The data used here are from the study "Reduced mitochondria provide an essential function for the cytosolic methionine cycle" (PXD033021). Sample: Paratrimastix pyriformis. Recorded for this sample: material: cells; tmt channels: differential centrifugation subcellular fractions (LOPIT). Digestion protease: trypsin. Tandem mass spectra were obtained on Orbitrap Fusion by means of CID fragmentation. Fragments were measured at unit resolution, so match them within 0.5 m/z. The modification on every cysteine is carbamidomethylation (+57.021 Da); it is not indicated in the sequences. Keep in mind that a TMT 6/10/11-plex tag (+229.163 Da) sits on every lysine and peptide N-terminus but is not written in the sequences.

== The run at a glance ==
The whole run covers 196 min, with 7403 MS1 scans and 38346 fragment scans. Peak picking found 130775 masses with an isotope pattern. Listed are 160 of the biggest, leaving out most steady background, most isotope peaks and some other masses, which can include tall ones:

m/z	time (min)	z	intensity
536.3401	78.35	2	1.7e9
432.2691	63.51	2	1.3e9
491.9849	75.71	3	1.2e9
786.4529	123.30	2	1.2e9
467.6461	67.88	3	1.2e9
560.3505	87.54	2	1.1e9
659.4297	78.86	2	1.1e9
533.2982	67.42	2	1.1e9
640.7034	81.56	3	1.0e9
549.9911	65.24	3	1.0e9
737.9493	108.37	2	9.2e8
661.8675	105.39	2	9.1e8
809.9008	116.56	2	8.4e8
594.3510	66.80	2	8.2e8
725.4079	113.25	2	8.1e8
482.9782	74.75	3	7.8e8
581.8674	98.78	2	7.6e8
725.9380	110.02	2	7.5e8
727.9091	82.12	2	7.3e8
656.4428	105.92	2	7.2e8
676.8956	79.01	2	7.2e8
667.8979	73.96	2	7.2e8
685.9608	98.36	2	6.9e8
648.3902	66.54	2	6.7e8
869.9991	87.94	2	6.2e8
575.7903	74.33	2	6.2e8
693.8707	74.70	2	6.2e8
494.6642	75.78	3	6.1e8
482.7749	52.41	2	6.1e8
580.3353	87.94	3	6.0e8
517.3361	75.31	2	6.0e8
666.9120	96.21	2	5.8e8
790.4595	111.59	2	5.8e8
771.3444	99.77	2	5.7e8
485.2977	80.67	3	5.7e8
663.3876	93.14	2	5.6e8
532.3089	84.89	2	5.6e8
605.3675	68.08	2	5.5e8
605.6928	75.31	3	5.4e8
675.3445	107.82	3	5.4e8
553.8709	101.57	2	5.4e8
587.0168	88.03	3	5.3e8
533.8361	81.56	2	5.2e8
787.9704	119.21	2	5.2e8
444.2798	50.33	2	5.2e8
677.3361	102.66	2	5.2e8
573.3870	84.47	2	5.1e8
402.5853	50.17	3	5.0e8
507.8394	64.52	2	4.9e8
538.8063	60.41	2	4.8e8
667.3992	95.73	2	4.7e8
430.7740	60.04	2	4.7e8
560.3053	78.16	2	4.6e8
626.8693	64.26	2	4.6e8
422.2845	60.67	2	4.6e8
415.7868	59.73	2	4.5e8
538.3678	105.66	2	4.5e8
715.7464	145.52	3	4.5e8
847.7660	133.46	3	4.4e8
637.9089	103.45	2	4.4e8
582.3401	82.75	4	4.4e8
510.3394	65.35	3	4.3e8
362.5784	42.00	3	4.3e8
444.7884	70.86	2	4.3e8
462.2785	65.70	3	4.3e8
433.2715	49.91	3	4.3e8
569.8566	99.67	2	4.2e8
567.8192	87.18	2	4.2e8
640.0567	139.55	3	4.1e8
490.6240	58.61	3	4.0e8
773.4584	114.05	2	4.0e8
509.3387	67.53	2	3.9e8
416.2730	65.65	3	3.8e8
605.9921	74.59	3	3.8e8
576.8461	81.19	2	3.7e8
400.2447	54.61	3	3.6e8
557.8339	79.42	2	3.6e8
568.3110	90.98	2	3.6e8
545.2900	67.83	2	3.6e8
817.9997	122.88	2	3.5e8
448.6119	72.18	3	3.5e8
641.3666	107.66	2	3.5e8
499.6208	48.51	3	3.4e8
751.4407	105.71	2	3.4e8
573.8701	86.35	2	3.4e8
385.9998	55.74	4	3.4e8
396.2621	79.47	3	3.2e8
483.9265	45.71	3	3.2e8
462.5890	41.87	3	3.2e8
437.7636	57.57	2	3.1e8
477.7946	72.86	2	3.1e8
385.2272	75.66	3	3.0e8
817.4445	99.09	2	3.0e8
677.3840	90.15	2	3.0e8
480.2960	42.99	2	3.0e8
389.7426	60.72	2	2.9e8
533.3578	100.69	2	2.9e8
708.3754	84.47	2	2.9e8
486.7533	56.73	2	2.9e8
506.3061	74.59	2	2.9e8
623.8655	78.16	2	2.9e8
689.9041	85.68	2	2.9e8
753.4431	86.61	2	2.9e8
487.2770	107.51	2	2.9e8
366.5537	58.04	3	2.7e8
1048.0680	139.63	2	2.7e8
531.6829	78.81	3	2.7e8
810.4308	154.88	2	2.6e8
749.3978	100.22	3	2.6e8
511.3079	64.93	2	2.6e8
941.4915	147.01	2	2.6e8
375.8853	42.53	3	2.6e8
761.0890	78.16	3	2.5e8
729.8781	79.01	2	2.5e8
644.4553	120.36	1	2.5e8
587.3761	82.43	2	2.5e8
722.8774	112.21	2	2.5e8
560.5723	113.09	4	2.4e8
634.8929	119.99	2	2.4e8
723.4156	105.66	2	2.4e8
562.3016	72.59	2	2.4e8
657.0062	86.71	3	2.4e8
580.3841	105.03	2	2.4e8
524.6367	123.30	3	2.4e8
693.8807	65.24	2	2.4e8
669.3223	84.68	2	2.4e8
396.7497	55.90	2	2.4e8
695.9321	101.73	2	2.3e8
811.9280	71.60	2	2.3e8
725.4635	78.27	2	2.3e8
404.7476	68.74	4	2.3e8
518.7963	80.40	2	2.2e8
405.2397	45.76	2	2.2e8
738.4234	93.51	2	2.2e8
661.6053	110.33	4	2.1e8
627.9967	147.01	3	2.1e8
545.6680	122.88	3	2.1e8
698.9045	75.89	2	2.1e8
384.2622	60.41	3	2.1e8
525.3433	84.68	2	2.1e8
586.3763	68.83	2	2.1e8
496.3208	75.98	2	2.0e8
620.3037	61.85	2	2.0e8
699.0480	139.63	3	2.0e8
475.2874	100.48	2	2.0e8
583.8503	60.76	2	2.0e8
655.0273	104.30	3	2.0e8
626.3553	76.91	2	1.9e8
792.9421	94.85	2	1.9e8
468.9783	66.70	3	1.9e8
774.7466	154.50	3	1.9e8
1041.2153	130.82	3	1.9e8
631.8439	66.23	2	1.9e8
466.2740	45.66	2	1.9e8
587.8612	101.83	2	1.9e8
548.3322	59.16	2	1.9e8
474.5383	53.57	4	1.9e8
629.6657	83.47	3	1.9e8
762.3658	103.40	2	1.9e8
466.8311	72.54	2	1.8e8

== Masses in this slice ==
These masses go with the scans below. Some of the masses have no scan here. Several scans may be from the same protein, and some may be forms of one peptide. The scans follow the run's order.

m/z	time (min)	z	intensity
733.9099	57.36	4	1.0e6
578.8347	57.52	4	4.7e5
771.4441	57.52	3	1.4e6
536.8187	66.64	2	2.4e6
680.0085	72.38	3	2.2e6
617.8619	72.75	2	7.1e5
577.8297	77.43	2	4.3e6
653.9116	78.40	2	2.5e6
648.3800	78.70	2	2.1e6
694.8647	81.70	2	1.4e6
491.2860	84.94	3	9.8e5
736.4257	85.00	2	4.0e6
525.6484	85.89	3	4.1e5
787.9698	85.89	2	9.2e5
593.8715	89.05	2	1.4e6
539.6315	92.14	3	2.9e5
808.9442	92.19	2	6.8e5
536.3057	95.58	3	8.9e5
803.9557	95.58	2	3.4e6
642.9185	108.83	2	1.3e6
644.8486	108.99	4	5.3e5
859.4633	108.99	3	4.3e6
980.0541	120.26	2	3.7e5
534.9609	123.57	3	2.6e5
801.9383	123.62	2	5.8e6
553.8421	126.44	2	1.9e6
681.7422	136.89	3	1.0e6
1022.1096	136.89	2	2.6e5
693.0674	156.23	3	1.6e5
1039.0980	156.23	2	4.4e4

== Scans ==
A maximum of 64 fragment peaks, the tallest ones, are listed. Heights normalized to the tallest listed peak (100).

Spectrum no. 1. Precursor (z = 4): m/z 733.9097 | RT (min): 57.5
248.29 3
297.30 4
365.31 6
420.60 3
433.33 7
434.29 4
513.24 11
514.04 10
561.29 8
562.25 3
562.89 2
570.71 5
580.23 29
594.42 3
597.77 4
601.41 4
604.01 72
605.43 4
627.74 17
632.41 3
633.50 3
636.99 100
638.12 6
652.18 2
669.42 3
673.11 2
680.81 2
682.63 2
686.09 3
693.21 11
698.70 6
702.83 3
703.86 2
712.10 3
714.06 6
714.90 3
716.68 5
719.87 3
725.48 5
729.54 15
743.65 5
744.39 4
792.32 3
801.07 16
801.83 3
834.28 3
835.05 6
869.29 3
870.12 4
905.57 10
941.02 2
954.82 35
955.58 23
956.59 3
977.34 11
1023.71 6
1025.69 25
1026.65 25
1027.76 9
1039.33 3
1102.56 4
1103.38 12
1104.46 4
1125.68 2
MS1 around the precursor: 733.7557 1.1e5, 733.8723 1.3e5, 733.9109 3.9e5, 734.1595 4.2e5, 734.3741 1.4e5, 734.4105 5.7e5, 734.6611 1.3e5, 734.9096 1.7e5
Matches:
* GPSRPVPPPTEQQHAVPAQPAQGK 0.99
Peak assignments: b16 3+ = 636.99; b15 3+ = 604.01; b16 2+ = 954.82; b14 3+ = 580.23; y8 = 1025.69; b13 2+ = 801.07; y5 = 729.54; y8 2+ = 513.24; y2 = 433.33; y5 2+ = 365.31; y4 = 632.41; y9 2+ = 562.89

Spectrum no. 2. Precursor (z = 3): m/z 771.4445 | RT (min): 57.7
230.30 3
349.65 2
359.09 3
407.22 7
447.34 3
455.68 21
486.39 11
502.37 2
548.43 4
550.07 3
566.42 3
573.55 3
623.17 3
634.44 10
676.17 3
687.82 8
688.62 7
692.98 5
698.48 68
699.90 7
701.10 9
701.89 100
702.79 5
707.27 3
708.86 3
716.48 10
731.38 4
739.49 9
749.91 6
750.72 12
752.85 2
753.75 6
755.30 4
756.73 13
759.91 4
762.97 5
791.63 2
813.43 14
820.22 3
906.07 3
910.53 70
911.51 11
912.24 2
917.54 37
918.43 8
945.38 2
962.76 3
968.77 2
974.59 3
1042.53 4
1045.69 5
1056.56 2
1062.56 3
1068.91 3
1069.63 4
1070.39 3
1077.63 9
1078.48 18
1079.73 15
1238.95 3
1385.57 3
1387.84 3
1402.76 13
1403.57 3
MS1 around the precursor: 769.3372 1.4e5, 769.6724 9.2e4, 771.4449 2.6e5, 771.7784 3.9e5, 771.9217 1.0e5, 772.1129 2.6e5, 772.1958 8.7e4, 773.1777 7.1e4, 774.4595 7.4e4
Matches:
* GTNASAADGAKPPPATAK 0.99
Peak assignments: b11 2+ = 701.89; y7 = 910.53; y10 2+ = 698.48; b8 = 917.54; y7 2+ = 455.68; y6 = 813.43; b11 = 1402.76; b12 2+ = 750.72; y7 isotope = 911.51; y5 = 716.48; y8 2+ = 634.44; b8 isotope = 918.43; y6 2+ = 407.22; y3 = 548.43; b6 = 731.38; y2 = 447.34; b9 = 974.59; b11 isotope = 1403.57; y15 2+ = 906.07; y12 2+ = 791.63; b3 = 502.37

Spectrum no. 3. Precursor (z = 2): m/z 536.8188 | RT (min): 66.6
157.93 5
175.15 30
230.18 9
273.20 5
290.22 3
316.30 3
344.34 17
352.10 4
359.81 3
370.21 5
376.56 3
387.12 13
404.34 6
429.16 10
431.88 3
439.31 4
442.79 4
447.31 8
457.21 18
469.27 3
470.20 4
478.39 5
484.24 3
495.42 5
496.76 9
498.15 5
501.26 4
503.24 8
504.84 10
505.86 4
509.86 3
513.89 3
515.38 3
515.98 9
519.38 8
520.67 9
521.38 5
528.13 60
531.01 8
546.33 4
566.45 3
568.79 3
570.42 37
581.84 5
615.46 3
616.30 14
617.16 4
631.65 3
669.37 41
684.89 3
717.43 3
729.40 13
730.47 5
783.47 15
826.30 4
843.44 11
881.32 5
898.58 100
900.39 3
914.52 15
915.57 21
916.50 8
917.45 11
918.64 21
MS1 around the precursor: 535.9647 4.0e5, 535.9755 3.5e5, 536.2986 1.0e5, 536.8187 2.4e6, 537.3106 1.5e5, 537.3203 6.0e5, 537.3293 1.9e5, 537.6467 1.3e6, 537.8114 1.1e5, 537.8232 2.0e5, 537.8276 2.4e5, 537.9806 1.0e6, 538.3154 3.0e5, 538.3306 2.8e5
Matches:
* NLLVNDR 0.99
Peak assignments: b6 = 898.58; precursor-H2O 2+ = 528.13; b4 = 669.37; b3 = 570.42; y1 = 175.15; b2 = 457.21; b1 = 344.34; b5 = 783.47; y5 = 616.30; y3-NH3 = 387.12; y6 = 729.40; a2 = 429.16; y4 = 503.24; y3 = 404.34; y6 isotope = 730.47; y5 isotope = 617.16; b2-H2O = 439.31; y2 = 290.22; a1 = 316.30

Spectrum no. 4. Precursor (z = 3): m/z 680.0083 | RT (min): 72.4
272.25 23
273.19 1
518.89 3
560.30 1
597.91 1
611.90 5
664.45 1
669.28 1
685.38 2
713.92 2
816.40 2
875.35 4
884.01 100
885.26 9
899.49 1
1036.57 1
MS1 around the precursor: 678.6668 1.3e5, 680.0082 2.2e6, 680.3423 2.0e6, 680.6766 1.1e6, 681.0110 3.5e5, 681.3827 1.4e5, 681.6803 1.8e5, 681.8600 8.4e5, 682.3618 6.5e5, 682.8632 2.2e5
Matches:
* TTGAPQNHWFGPAGDPR 0.90
Peak assignments: b15 2+ = 884.01; y2 = 272.25; b9 2+ = 611.90; b8 2+ = 518.89; b11 2+ = 713.92; y8 = 816.40; b4 = 560.30; b8 = 1036.57; b7 = 899.49

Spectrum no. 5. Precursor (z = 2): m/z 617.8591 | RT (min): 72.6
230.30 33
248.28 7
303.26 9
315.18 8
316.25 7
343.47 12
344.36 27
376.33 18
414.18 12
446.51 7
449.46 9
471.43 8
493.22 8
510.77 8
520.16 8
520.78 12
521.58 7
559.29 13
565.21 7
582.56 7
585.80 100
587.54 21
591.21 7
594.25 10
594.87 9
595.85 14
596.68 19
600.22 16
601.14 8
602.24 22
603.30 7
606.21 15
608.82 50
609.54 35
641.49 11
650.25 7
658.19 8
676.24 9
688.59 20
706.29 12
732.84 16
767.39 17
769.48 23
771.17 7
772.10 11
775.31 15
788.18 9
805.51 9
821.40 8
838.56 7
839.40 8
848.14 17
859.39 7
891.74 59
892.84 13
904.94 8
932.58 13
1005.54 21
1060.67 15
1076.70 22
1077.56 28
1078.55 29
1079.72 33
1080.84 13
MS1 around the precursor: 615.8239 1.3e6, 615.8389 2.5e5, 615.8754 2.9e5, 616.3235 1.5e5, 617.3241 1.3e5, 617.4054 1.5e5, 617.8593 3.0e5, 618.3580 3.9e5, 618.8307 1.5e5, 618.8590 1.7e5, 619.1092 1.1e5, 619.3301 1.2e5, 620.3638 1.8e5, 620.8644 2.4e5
Matches:
* LAGNLAYQR 0.80
* other 0.20
Peak assignments: precursor-H2O 2+ = 608.82; b6 = 769.48; b8 = 1060.67; b7 = 932.58; b1 = 343.47; b2 = 414.18; y2 = 303.26; y4-NH3 = 520.16; a1 = 315.18; b3 = 471.43; y7 = 821.40; y5 = 650.25

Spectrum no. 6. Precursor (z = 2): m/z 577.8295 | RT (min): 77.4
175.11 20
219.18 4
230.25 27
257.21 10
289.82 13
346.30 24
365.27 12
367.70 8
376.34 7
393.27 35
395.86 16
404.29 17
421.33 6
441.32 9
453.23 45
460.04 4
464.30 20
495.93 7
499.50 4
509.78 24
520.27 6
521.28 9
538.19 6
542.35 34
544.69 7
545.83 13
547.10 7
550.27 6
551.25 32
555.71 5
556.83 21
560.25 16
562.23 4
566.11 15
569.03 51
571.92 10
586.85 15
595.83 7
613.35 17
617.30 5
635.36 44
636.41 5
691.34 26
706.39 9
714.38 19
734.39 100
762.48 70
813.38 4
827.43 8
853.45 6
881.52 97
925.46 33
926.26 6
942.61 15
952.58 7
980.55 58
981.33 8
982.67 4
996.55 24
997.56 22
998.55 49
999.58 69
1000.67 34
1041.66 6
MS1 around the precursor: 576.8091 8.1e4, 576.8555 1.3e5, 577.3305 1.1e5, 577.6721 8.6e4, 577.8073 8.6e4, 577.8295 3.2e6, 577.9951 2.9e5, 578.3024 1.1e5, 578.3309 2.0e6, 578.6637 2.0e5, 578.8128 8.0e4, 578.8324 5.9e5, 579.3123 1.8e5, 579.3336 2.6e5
Matches:
* YAGNVFVR 0.99
Peak assignments: b5 = 734.39; b6 = 881.52; y7 = 762.48; b7 = 980.55; precursor-H2O 2+ = 569.03; b4 = 635.36; b1 = 393.27; y6 = 691.34; y6 2+ = 346.30; y1 = 175.11; b2 = 464.30; y3-NH3 = 404.29; a1 = 365.27; y2-NH3 = 257.21; b3 = 521.28; a5 = 706.39; a7 = 952.58; y3 = 421.33; y4 = 520.27; a6 = 853.45; b4 isotope = 636.41

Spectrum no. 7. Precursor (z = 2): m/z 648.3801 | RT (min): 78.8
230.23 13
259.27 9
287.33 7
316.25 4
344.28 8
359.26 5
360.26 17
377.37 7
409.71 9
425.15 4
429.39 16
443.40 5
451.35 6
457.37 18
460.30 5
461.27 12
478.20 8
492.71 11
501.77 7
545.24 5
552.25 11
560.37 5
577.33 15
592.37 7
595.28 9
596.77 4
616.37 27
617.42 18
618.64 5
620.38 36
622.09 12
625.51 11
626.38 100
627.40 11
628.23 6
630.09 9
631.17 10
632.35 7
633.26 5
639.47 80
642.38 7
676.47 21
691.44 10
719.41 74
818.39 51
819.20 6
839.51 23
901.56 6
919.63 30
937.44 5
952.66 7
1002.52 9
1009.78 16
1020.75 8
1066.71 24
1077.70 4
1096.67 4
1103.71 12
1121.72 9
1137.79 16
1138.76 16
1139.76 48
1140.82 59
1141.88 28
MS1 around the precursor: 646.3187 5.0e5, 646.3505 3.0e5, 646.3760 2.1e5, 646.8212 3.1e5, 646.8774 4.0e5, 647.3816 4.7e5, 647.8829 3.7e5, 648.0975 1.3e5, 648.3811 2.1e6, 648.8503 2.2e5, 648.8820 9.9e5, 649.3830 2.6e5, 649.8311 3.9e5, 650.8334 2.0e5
Matches:
* GGLYVVTTTR 0.99
Peak assignments: precursor-H2O 2+ = 639.47; b5 = 719.41; b4 = 620.38; b7 = 919.63; y7 = 839.51; y6 = 676.47; b3 = 457.37; y3-NH3 = 360.26; a3 = 429.39; y5 = 577.33; y4-NH3 = 461.27; b9-H2O = 1103.71; a5 = 691.44; a1 = 259.27; b9 = 1121.72; b8 = 1020.75; y4 = 478.20; b2 = 344.28; a4 = 592.37; y3 = 377.37; b1 = 287.33; y8 = 952.66; b7-H2O = 901.56; y4-H2O = 460.30; y5-NH3 = 560.37; y3-H2O = 359.26; a2 = 316.25

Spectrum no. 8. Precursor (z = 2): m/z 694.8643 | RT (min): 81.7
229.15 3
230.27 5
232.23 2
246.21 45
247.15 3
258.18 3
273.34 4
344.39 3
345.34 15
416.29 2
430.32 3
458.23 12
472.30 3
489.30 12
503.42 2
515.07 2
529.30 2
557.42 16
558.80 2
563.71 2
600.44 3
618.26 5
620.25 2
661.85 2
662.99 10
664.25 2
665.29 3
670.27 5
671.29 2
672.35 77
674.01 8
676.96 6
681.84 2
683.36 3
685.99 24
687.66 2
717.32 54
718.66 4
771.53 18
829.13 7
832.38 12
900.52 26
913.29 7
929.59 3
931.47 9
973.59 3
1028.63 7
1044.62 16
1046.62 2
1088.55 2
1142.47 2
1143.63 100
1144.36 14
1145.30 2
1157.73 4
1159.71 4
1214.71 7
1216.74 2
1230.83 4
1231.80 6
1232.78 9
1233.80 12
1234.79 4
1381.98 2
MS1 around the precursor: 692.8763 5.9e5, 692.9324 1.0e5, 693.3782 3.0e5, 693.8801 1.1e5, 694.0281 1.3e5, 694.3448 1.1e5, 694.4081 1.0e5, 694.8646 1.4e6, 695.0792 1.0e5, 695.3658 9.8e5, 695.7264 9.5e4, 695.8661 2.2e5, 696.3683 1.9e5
Matches:
* DLVDVEQDAR 0.99
Peak assignments: b8 = 1143.63; b4 = 672.35; y6 = 717.32; y2 = 246.21; b6 = 900.52; precursor-H2O 2+ = 685.99; b5 = 771.53; b3 = 557.42; y9 = 1044.62; b1 = 345.34; y4 = 489.30; y7 = 832.38; b2 = 458.23; y8 = 931.47; b7 = 1028.63; b9 = 1214.71; y5 = 618.26; y4-NH3 = 472.30; y2-NH3 = 229.15; y5-H2O = 600.44; a2 = 430.32

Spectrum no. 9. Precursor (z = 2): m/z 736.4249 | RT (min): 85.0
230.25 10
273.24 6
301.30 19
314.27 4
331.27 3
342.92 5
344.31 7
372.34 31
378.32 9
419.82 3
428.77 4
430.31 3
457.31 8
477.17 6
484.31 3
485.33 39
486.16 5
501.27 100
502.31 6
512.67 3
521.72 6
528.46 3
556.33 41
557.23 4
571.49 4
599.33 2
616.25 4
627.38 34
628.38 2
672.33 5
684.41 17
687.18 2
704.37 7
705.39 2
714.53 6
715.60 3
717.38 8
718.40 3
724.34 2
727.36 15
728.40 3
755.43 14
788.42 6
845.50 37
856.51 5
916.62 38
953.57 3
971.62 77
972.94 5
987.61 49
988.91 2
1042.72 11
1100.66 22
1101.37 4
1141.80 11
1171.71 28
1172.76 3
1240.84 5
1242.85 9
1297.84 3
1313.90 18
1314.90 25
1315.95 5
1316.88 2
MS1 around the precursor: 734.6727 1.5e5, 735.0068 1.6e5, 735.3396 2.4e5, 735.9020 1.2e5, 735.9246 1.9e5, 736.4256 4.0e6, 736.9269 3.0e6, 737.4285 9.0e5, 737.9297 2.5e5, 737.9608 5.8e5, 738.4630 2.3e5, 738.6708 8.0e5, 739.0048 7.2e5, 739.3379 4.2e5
Matches:
* AALAAGATDAVVGR 0.99
Peak assignments: y5 = 501.27; b9 = 971.62; y11 = 987.61; b4 = 556.33; b3 = 485.33; y10 = 916.62; y9 = 845.50; b5 = 627.38; b2 = 372.34; y13 = 1171.71; y12 = 1100.66; b1 = 301.30; b6 = 684.41; precursor-H2O 2+ = 727.36; b7 = 755.43; b11 = 1141.80; b10 = 1042.72; y7 = 717.38; a3 = 457.31; a2 = 344.31; a1 = 273.24; y8 = 788.42; y5 isotope = 502.31; b12 = 1240.84; b8 = 856.51; b3 isotope = 486.16; y6 = 616.25; b4 isotope = 557.23; y3-NH3 = 314.27; y7 isotope = 718.40; y13 isotope = 1172.76; b13 = 1297.84; b9-H2O = 953.57; y3 = 331.27; y5-NH3 = 484.31; a4 = 528.46; y4 = 430.31; b5 isotope = 628.38

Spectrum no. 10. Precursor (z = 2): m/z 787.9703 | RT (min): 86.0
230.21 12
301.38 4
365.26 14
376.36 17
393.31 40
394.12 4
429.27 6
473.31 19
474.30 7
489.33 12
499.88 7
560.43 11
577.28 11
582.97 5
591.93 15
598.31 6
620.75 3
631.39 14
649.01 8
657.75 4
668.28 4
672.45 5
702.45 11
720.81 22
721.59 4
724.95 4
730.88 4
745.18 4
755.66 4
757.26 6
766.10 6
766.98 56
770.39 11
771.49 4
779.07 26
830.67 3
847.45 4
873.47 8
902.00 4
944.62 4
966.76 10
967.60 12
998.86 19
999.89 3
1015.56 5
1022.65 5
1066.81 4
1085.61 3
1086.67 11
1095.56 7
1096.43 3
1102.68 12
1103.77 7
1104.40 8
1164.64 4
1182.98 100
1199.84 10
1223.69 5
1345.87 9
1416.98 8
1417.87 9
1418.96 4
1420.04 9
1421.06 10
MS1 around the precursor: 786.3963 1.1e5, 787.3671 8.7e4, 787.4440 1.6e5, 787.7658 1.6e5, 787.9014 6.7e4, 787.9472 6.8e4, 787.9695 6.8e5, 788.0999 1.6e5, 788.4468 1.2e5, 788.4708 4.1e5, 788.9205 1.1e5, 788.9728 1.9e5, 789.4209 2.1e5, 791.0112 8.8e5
Matches:
* YPSPAQAAAIK 0.99
Peak assignments: y10 = 1182.98; b1 = 393.31; precursor-H2O 2+ = 779.07; y8 = 998.86; y1 = 376.36; y10 2+ = 591.93; y4 = 631.39; a1 = 365.26; y2 = 489.33; b9 = 1086.67; y5 = 702.45; b3 = 577.28; y3 = 560.43; b10 = 1199.84; b6 = 873.47; y8 2+ = 499.88; b8 = 1015.56; y10-H2O = 1164.64; b7 = 944.62; b1 isotope = 394.12; y8 isotope = 999.89; y6 = 830.67; y9 = 1085.61

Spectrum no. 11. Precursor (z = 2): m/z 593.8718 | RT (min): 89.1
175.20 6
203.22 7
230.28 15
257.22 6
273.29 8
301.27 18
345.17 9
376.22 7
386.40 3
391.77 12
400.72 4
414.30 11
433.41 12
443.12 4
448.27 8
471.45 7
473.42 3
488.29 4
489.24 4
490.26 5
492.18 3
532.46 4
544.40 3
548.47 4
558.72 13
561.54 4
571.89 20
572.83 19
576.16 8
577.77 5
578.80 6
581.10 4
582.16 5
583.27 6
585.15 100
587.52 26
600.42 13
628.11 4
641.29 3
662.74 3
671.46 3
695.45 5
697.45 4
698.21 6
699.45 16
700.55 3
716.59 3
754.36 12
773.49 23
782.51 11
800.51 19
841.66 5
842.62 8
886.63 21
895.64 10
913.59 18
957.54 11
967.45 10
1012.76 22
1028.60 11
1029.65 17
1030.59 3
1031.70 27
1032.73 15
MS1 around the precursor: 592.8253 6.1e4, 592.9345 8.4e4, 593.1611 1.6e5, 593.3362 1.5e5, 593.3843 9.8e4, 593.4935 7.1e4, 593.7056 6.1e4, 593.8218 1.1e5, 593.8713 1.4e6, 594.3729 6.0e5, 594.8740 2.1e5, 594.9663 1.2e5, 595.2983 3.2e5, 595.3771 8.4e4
Matches:
* ALGEVTIVR 0.99
Peak assignments: precursor-H2O 2+ = 585.15; y5 = 587.52; y7 = 773.49; b8 = 1012.76; y8 = 886.63; b6 = 800.51; b7 = 913.59; b1 = 301.27; b5 = 699.45; b4 = 600.42; b6-H2O = 782.51; b2 = 414.30; b7-H2O = 895.64; a1 = 273.29; b3 = 471.45; y1 = 175.20; y2-NH3 = 257.22; y4 = 488.29; a2 = 386.40; y6 = 716.59; b5 isotope = 700.55; a5 = 671.46

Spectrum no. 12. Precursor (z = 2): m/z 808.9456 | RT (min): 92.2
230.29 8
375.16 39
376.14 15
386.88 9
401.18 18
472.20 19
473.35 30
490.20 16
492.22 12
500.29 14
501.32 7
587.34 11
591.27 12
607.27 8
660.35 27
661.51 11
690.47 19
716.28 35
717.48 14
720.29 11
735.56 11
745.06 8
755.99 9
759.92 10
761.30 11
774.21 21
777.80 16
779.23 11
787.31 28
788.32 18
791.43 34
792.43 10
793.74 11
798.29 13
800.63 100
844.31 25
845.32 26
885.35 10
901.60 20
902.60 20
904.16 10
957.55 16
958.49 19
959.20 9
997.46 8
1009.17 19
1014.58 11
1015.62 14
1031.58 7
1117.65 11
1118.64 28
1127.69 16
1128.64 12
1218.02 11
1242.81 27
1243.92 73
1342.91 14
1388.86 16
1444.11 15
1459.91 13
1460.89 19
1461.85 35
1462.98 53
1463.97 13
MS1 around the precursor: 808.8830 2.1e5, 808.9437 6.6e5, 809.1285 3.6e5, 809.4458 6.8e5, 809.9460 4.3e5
Matches:
* GNVSEQLGLDVTR 0.99
Peak assignments: y3 = 375.16; b5 = 716.28; b10 = 1242.81; y6 = 660.35; b6 = 844.31; y8 = 901.60; a3 or y4-H2O = 472.20; b2 = 401.18; b7 = 957.55; b9 = 1127.69; y4 = 490.20; b5 isotope = 717.48; b3 = 500.29; b9 isotope = 1128.64; b8 = 1014.58; y6 isotope = 661.51; y10 = 1117.65; b4 = 587.34; b8-NH3 = 997.46

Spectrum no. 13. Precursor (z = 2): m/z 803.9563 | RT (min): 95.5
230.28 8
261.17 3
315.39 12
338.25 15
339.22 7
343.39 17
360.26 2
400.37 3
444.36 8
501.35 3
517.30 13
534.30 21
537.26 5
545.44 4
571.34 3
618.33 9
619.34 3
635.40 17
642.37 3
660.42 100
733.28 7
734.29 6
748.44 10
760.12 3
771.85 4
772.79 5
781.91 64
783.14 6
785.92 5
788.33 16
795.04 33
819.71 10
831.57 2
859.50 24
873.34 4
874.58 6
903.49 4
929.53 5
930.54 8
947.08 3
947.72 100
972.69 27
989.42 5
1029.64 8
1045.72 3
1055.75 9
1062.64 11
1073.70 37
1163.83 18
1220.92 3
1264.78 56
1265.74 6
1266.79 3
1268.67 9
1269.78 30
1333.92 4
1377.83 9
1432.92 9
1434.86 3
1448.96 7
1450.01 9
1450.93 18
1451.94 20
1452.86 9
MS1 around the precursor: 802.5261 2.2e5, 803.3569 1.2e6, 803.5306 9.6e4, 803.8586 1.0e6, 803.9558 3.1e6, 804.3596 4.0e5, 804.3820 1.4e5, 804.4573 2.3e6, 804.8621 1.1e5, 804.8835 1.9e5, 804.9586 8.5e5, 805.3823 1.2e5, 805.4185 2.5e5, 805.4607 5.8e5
Matches:
* ITTDQAITPYVR 0.99
Peak assignments: y8 = 947.72; b4 = 660.42; y11 = 1264.78; b8 = 1073.70; precursor-H2O 2+ = 795.04; b7 = 972.69; b6 = 859.50; y4 = 534.30; y10 = 1163.83; b1 = 343.39; y5 = 635.40; b5 = 788.33; y4-NH3 or a3 = 517.30; a1 = 315.39; y9 = 1062.64; y6 = 748.44; y7 = 819.71; b11 = 1432.92; b8-H2O = 1055.75; y5-NH3 = 618.33; y8-NH3 = 930.54; b2 = 444.36; y11 isotope = 1265.74; y8-H2O = 929.53; b3 = 545.44; b10 = 1333.92; b4-H2O = 642.37; y5-NH3 isotope = 619.34; a6 = 831.57

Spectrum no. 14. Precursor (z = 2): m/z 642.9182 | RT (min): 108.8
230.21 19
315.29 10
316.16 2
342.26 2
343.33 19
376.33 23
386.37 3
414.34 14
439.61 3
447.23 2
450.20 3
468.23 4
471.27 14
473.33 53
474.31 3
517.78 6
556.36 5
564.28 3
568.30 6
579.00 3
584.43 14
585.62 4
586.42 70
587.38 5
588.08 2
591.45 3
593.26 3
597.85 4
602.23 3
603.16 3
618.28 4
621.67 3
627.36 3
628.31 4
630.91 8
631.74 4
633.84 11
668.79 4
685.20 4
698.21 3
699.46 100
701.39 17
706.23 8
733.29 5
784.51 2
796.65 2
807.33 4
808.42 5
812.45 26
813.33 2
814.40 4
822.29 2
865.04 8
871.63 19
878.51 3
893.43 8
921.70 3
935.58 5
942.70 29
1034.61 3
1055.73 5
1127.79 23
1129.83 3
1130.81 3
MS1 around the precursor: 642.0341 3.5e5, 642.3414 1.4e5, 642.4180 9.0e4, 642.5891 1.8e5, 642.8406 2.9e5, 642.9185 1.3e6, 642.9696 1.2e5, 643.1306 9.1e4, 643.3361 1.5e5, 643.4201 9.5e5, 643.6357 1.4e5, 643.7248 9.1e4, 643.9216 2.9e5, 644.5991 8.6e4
Matches:
* LQLN(deam)LPK 0.99
Peak assignments: b4 = 699.46; y3 = 586.42; y2 = 473.33; y6 = 942.70; b5 = 812.45; y1 = 376.33; b1 = 343.33; y4 = 701.39; b2 = 471.27; b3 = 584.43; precursor-H2O 2+ = 633.84; a1 = 315.29; a3 = 556.36; y3 isotope = 587.38; b3 isotope = 585.62; y2 isotope = 474.31; a5 = 784.51; b5 isotope = 813.33

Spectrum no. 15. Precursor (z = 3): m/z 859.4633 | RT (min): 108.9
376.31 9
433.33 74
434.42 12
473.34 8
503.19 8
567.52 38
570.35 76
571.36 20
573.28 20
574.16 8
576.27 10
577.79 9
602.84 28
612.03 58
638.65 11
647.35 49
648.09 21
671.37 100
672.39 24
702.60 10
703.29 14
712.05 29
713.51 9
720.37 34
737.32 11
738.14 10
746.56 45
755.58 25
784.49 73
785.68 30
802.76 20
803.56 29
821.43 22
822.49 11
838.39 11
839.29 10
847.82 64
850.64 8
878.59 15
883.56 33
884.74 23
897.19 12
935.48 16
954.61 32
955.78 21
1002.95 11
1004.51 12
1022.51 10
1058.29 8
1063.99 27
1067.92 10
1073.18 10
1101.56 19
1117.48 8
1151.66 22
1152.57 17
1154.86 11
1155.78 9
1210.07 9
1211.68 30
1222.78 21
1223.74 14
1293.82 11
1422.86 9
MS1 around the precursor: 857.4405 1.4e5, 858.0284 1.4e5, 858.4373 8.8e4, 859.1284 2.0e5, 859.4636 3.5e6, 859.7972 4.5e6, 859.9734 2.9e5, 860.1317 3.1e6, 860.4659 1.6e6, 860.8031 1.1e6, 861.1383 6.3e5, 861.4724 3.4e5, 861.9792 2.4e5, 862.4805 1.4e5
Matches:
* NTQFTGGSEAAESLAVLTHGK 0.99
Peak assignments: y4 = 671.37; y3 = 570.35; y2 = 433.33; y5 = 784.49; b15 2+ = 847.82; b10 2+ = 612.03; b11 2+ = 647.35; b13-H2O 2+ = 746.56; b4 = 720.37; y6 = 883.56; y7 = 954.61; y5 isotope = 785.68; b12 2+ = 712.05; b10-H2O 2+ = 602.84; b13 2+ = 755.58; y4 isotope = 672.39; y6 isotope = 884.74; b9 = 1151.66; b5 or y14 2+ = 821.43; y7 isotope = 955.78; b3 = 573.28; y3 isotope = 571.36; b9 isotope = 1152.57; b7 = 935.48; y16 2+ or b6 = 878.59; y2 isotope = 434.42; b8-H2O or b18 2+ = 1004.51; b16 2+ = 897.19; y9 = 1154.86; b15-H2O 2+ = 838.39; b8 = 1022.51; y1 = 376.31; y9 isotope = 1155.78; y12 2+ = 713.51; b3 isotope = 574.16; y19-NH3 2+ = 1058.29

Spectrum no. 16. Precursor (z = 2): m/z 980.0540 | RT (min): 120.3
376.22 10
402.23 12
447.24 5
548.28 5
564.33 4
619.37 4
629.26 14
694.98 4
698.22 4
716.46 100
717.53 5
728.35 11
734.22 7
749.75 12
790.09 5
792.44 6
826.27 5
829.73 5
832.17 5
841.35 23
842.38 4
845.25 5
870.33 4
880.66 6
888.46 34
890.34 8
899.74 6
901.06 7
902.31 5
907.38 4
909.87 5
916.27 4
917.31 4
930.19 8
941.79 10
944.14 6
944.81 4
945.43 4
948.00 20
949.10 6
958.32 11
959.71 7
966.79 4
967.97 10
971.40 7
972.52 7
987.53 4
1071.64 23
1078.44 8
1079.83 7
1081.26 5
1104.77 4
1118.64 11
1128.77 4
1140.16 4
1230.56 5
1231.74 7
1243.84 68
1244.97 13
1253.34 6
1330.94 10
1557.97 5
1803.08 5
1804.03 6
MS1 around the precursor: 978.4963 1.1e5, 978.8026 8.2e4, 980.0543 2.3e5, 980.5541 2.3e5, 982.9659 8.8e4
Matches:
* GDINVLMVGDPATAK 0.99
Peak assignments: y5 = 716.46; b10 = 1243.84; y7 = 888.46; b8 = 1071.64; b6 = 841.35; b4 = 629.26; b10 isotope = 1244.97; b2 = 402.23; y9 = 1118.64; b5 = 728.35; y1 = 376.22; y11 = 1330.94; b7 = 972.52; y10 = 1231.74; y13 = 1557.97; y3 = 548.28; y2 = 447.24; y5 isotope = 717.53; b9 = 1128.77; b6 isotope = 842.38; y4 = 619.37; y8 = 987.53

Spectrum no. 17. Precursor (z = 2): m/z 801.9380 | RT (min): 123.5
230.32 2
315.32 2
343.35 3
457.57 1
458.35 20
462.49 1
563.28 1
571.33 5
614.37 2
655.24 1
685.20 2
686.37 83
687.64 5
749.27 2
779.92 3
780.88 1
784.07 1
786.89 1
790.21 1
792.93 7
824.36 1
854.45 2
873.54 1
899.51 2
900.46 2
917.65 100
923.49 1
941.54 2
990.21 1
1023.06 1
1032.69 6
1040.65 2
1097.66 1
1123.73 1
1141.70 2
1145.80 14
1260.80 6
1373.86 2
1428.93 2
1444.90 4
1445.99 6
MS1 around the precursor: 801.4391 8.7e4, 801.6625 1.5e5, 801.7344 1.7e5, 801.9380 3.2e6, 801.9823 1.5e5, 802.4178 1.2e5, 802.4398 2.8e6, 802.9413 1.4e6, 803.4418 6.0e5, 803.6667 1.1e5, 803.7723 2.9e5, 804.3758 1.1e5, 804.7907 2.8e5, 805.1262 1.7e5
Matches:
* LDIDPASVTWTR 0.99
Peak assignments: y8 = 917.65; b4 = 686.37; b2 = 458.35; y10 = 1145.80; precursor-H2O 2+ = 792.93; y11 = 1260.80; y9 = 1032.69; b3 = 571.33; b1 = 343.35; b8 = 1040.65; b9 = 1141.70; b6 = 854.45; b7 = 941.54

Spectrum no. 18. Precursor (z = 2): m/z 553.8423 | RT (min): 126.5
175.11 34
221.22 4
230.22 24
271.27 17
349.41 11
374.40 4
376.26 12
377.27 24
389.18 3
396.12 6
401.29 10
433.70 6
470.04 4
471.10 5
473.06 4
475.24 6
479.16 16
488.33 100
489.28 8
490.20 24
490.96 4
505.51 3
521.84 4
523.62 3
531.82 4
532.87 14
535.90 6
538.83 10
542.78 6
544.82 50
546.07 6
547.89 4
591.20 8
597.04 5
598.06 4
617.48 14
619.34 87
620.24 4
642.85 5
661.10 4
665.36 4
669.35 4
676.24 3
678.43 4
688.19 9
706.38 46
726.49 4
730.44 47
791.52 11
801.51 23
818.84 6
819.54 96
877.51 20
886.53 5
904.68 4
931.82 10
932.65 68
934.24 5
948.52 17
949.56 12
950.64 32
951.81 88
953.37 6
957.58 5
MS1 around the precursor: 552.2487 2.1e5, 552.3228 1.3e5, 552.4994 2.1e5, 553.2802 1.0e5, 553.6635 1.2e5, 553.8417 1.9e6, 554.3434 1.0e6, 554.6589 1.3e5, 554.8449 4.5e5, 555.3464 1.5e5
Matches:
* FLESLLR 0.99
Peak assignments: y4 = 488.33; b5 = 819.54; b3 = 619.34; b6 = 932.65; precursor-H2O 2+ = 544.82; y6 = 730.44; b4 = 706.38; y1 = 175.11; b2 = 490.20; b1 = 377.27; b5-H2O = 801.51; y2-NH3 = 271.27; y5 = 617.48; a5 = 791.52; y3 = 401.29; y4 isotope = 489.28; b3 isotope = 620.24; a4 = 678.43

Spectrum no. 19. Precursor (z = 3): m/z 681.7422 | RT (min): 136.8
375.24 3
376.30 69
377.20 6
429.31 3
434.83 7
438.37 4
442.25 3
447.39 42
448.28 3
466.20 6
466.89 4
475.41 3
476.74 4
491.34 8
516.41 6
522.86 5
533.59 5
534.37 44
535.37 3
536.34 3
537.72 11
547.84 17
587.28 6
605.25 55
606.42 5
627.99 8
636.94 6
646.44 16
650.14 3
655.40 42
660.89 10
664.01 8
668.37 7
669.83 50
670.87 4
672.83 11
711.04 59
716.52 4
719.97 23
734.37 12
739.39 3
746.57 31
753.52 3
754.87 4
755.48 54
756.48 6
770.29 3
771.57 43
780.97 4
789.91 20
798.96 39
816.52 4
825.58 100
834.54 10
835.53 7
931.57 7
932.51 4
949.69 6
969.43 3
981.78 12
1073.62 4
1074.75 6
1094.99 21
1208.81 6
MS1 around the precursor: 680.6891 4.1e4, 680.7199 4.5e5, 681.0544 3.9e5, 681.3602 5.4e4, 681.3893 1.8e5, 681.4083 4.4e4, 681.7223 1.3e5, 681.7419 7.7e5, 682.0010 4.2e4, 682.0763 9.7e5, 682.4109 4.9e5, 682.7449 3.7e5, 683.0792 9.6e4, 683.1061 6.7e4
Matches:
* VLESLPLLNTEASAK 0.99
Peak assignments: b14-H2O 2+ = 825.58; y1 = 376.30; b11-H2O 2+ = 711.04; y4 or b9 2+ = 605.25; b12 2+ = 755.48; y3 = 534.37; b5 = 771.57; y2 = 447.39; b10 2+ = 655.40; b13 2+ = 798.96; b12-H2O 2+ = 746.57; b11 2+ = 719.97; b8 = 1094.99; b13-H2O 2+ = 789.91; b8 2+ = 547.84; b10-H2O 2+ = 646.44; y5 = 734.37; b7 = 981.78; b14 2+ = 834.54; y10-H2O 2+ = 627.99; b7 2+ = 491.34; y3-H2O = 516.41; y1 isotope = 377.20; y7 = 949.69; y10 2+ = 636.94; b9 = 1208.81; y5-H2O = 716.52; b2 = 442.25; y3 isotope = 535.37; b5-H2O = 753.52; y7 2+ = 475.41; y2 isotope = 448.28; y2-H2O = 429.31

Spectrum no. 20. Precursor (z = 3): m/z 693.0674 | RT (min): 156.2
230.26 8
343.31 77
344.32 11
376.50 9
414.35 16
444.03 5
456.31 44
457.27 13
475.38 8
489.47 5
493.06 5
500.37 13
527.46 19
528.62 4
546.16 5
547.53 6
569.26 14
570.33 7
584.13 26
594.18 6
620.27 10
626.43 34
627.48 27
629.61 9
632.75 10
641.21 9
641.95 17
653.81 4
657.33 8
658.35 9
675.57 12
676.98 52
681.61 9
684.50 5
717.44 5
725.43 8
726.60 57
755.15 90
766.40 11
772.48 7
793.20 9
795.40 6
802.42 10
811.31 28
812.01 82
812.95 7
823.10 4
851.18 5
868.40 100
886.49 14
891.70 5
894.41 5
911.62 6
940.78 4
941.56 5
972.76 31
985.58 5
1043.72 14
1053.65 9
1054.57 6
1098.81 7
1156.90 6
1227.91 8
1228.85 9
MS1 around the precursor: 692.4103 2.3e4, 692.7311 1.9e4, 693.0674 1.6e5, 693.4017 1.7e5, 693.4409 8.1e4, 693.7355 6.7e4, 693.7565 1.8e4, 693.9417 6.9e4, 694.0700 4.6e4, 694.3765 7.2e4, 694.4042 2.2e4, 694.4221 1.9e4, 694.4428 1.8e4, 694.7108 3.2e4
Matches:
* NEAIDPAILDAVGLLPAR 0.99
Peak assignments: b15 2+ = 868.40; b13 2+ = 755.15; y3 = 343.31; b12 2+ = 726.60; b11 2+ = 676.98; y4 or y9 2+ = 456.31; y6 = 626.43; b14 2+ = 811.31; b9 2+ = 584.13; b8 2+ or b3-NH3 = 527.46; y5 or y11 2+ = 569.26; b8 = 1053.65; b10 2+ = 641.21; y7 = 725.43; b4 = 657.33; b5 = 772.48; y9 = 911.62; b8 isotope = 1054.57; b12-H2O 2+ = 717.44

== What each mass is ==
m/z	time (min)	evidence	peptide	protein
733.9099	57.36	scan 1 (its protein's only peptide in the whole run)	GPSRPVPPPTEQQHAVPAQPAQGK	Uncharacterized protein (A0ABQ8UV60) (rests on one peptide)
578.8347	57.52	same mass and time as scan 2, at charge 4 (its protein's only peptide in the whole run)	GTNASAADGAKPPPATAK	Heparan-alpha-glucosaminide N-acetyltransferase (A0ABQ8UAY2) (rests on one peptide)
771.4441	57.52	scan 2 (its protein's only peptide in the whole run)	GTNASAADGAKPPPATAK	Heparan-alpha-glucosaminide N-acetyltransferase (A0ABQ8UAY2) (rests on one peptide)
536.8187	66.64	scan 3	NLLVNDR	FPL domain-containing protein (A0ABQ8UUV5)
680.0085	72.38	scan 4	TTGAPQNHWFGPAGDPR	Delta-1-pyrroline-5-carboxylate dehydrogenase 12A1 (A0ABQ8UDH5)
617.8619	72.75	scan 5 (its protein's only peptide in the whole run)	LAGNLAYQR (uncertain)	RING-type domain-containing protein (A0ABQ8UG71), if the peptide is right (rests on one peptide)
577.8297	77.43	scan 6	YAGNVFVR	Adaptor protein complex 4 (AP-4) (A0ABQ8UJF9)
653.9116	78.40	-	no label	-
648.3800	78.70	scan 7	GGLYVVTTTR	Adaptor protein complex 4 (AP-4) (A0ABQ8UJF9)
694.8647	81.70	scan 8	DLVDVEQDAR	DNA replication licensing factor MCM2 (A0ABQ8UVI4)
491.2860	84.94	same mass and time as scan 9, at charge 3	AALAAGATDAVVGR	formate--tetrahydrofolate ligase (A0ABQ8ULD5)
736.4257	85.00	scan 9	AALAAGATDAVVGR	formate--tetrahydrofolate ligase (A0ABQ8ULD5)
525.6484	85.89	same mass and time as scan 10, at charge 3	YPSPAQAAAIK	FPL domain-containing protein (A0ABQ8UUV5)
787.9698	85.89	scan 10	YPSPAQAAAIK	FPL domain-containing protein (A0ABQ8UUV5)
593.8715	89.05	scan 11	ALGEVTIVR	Delta-1-pyrroline-5-carboxylate dehydrogenase 12A1 (A0ABQ8UDH5)
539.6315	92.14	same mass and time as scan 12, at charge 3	GNVSEQLGLDVTR	DNA replication licensing factor MCM2 (A0ABQ8UVI4)
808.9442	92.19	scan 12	GNVSEQLGLDVTR	DNA replication licensing factor MCM2 (A0ABQ8UVI4)
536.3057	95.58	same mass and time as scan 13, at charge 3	ITTDQAITPYVR	Adaptor protein complex 4 (AP-4) (A0ABQ8UJF9)
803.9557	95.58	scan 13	ITTDQAITPYVR	Adaptor protein complex 4 (AP-4) (A0ABQ8UJF9)
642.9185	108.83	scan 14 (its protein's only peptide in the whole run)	LQLN(deam)LPK	StAR-related lipid transfer protein (A0ABQ8UAG4) (rests on one peptide)
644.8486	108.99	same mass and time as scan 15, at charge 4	NTQFTGGSEAAESLAVLTHGK	Delta-1-pyrroline-5-carboxylate dehydrogenase 12A1 (A0ABQ8UDH5)
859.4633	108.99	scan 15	NTQFTGGSEAAESLAVLTHGK	Delta-1-pyrroline-5-carboxylate dehydrogenase 12A1 (A0ABQ8UDH5)
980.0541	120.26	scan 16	GDINVLMVGDPATAK	DNA replication licensing factor MCM2 (A0ABQ8UVI4)
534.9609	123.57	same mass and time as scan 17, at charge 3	LDIDPASVTWTR	formate--tetrahydrofolate ligase (A0ABQ8ULD5)
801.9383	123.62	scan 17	LDIDPASVTWTR	formate--tetrahydrofolate ligase (A0ABQ8ULD5)
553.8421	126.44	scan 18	FLESLLR	DNA replication licensing factor MCM2 (A0ABQ8UVI4)
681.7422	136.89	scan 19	VLESLPLLNTEASAK	FPL domain-containing protein (A0ABQ8UUV5)
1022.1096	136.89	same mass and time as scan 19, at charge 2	VLESLPLLNTEASAK	FPL domain-containing protein (A0ABQ8UUV5)
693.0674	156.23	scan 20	NEAIDPAILDAVGLLPAR	FPL domain-containing protein (A0ABQ8UUV5)
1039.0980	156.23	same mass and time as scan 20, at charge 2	NEAIDPAILDAVGLLPAR	FPL domain-containing protein (A0ABQ8UUV5)

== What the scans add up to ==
- Scans 3, 10, 19 and 20: 4 peptides of FPL domain-containing protein (PAPYR_1333, A0ABQ8UUV5). These scans cover residues 32-38, 429-446, 941-955 and 1015-1025 of its 1209 residues.
- Scans 4, 11 and 15: 3 peptides of Delta-1-pyrroline-5-carboxylate dehydrogenase 12A1 (PAPYR_7217, A0ABQ8UDH5). These scans cover residues 145-153, 269-289 and 494-510 of its 547 residues.
- Scans 6, 7 and 13: 3 peptides of Adaptor protein complex 4 (AP-4) (PAPYR_5907, A0ABQ8UJF9). These scans cover residues 858-867, 1122-1129 and 1180-1191 of its 1212 residues.
- Scans 8, 12, 16 and 18: 4 peptides of DNA replication licensing factor MCM2 (PAPYR_1114, A0ABQ8UVI4). These scans cover residues 896-908, 1302-1316, 1452-1461 and 1653-1659 of its 1830 residues.
- Scans 9 and 17: 2 peptides of formate--tetrahydrofolate ligase (PAPYR_5119, A0ABQ8ULD5). These scans cover residues 216-227 and 522-535 of its 684 residues.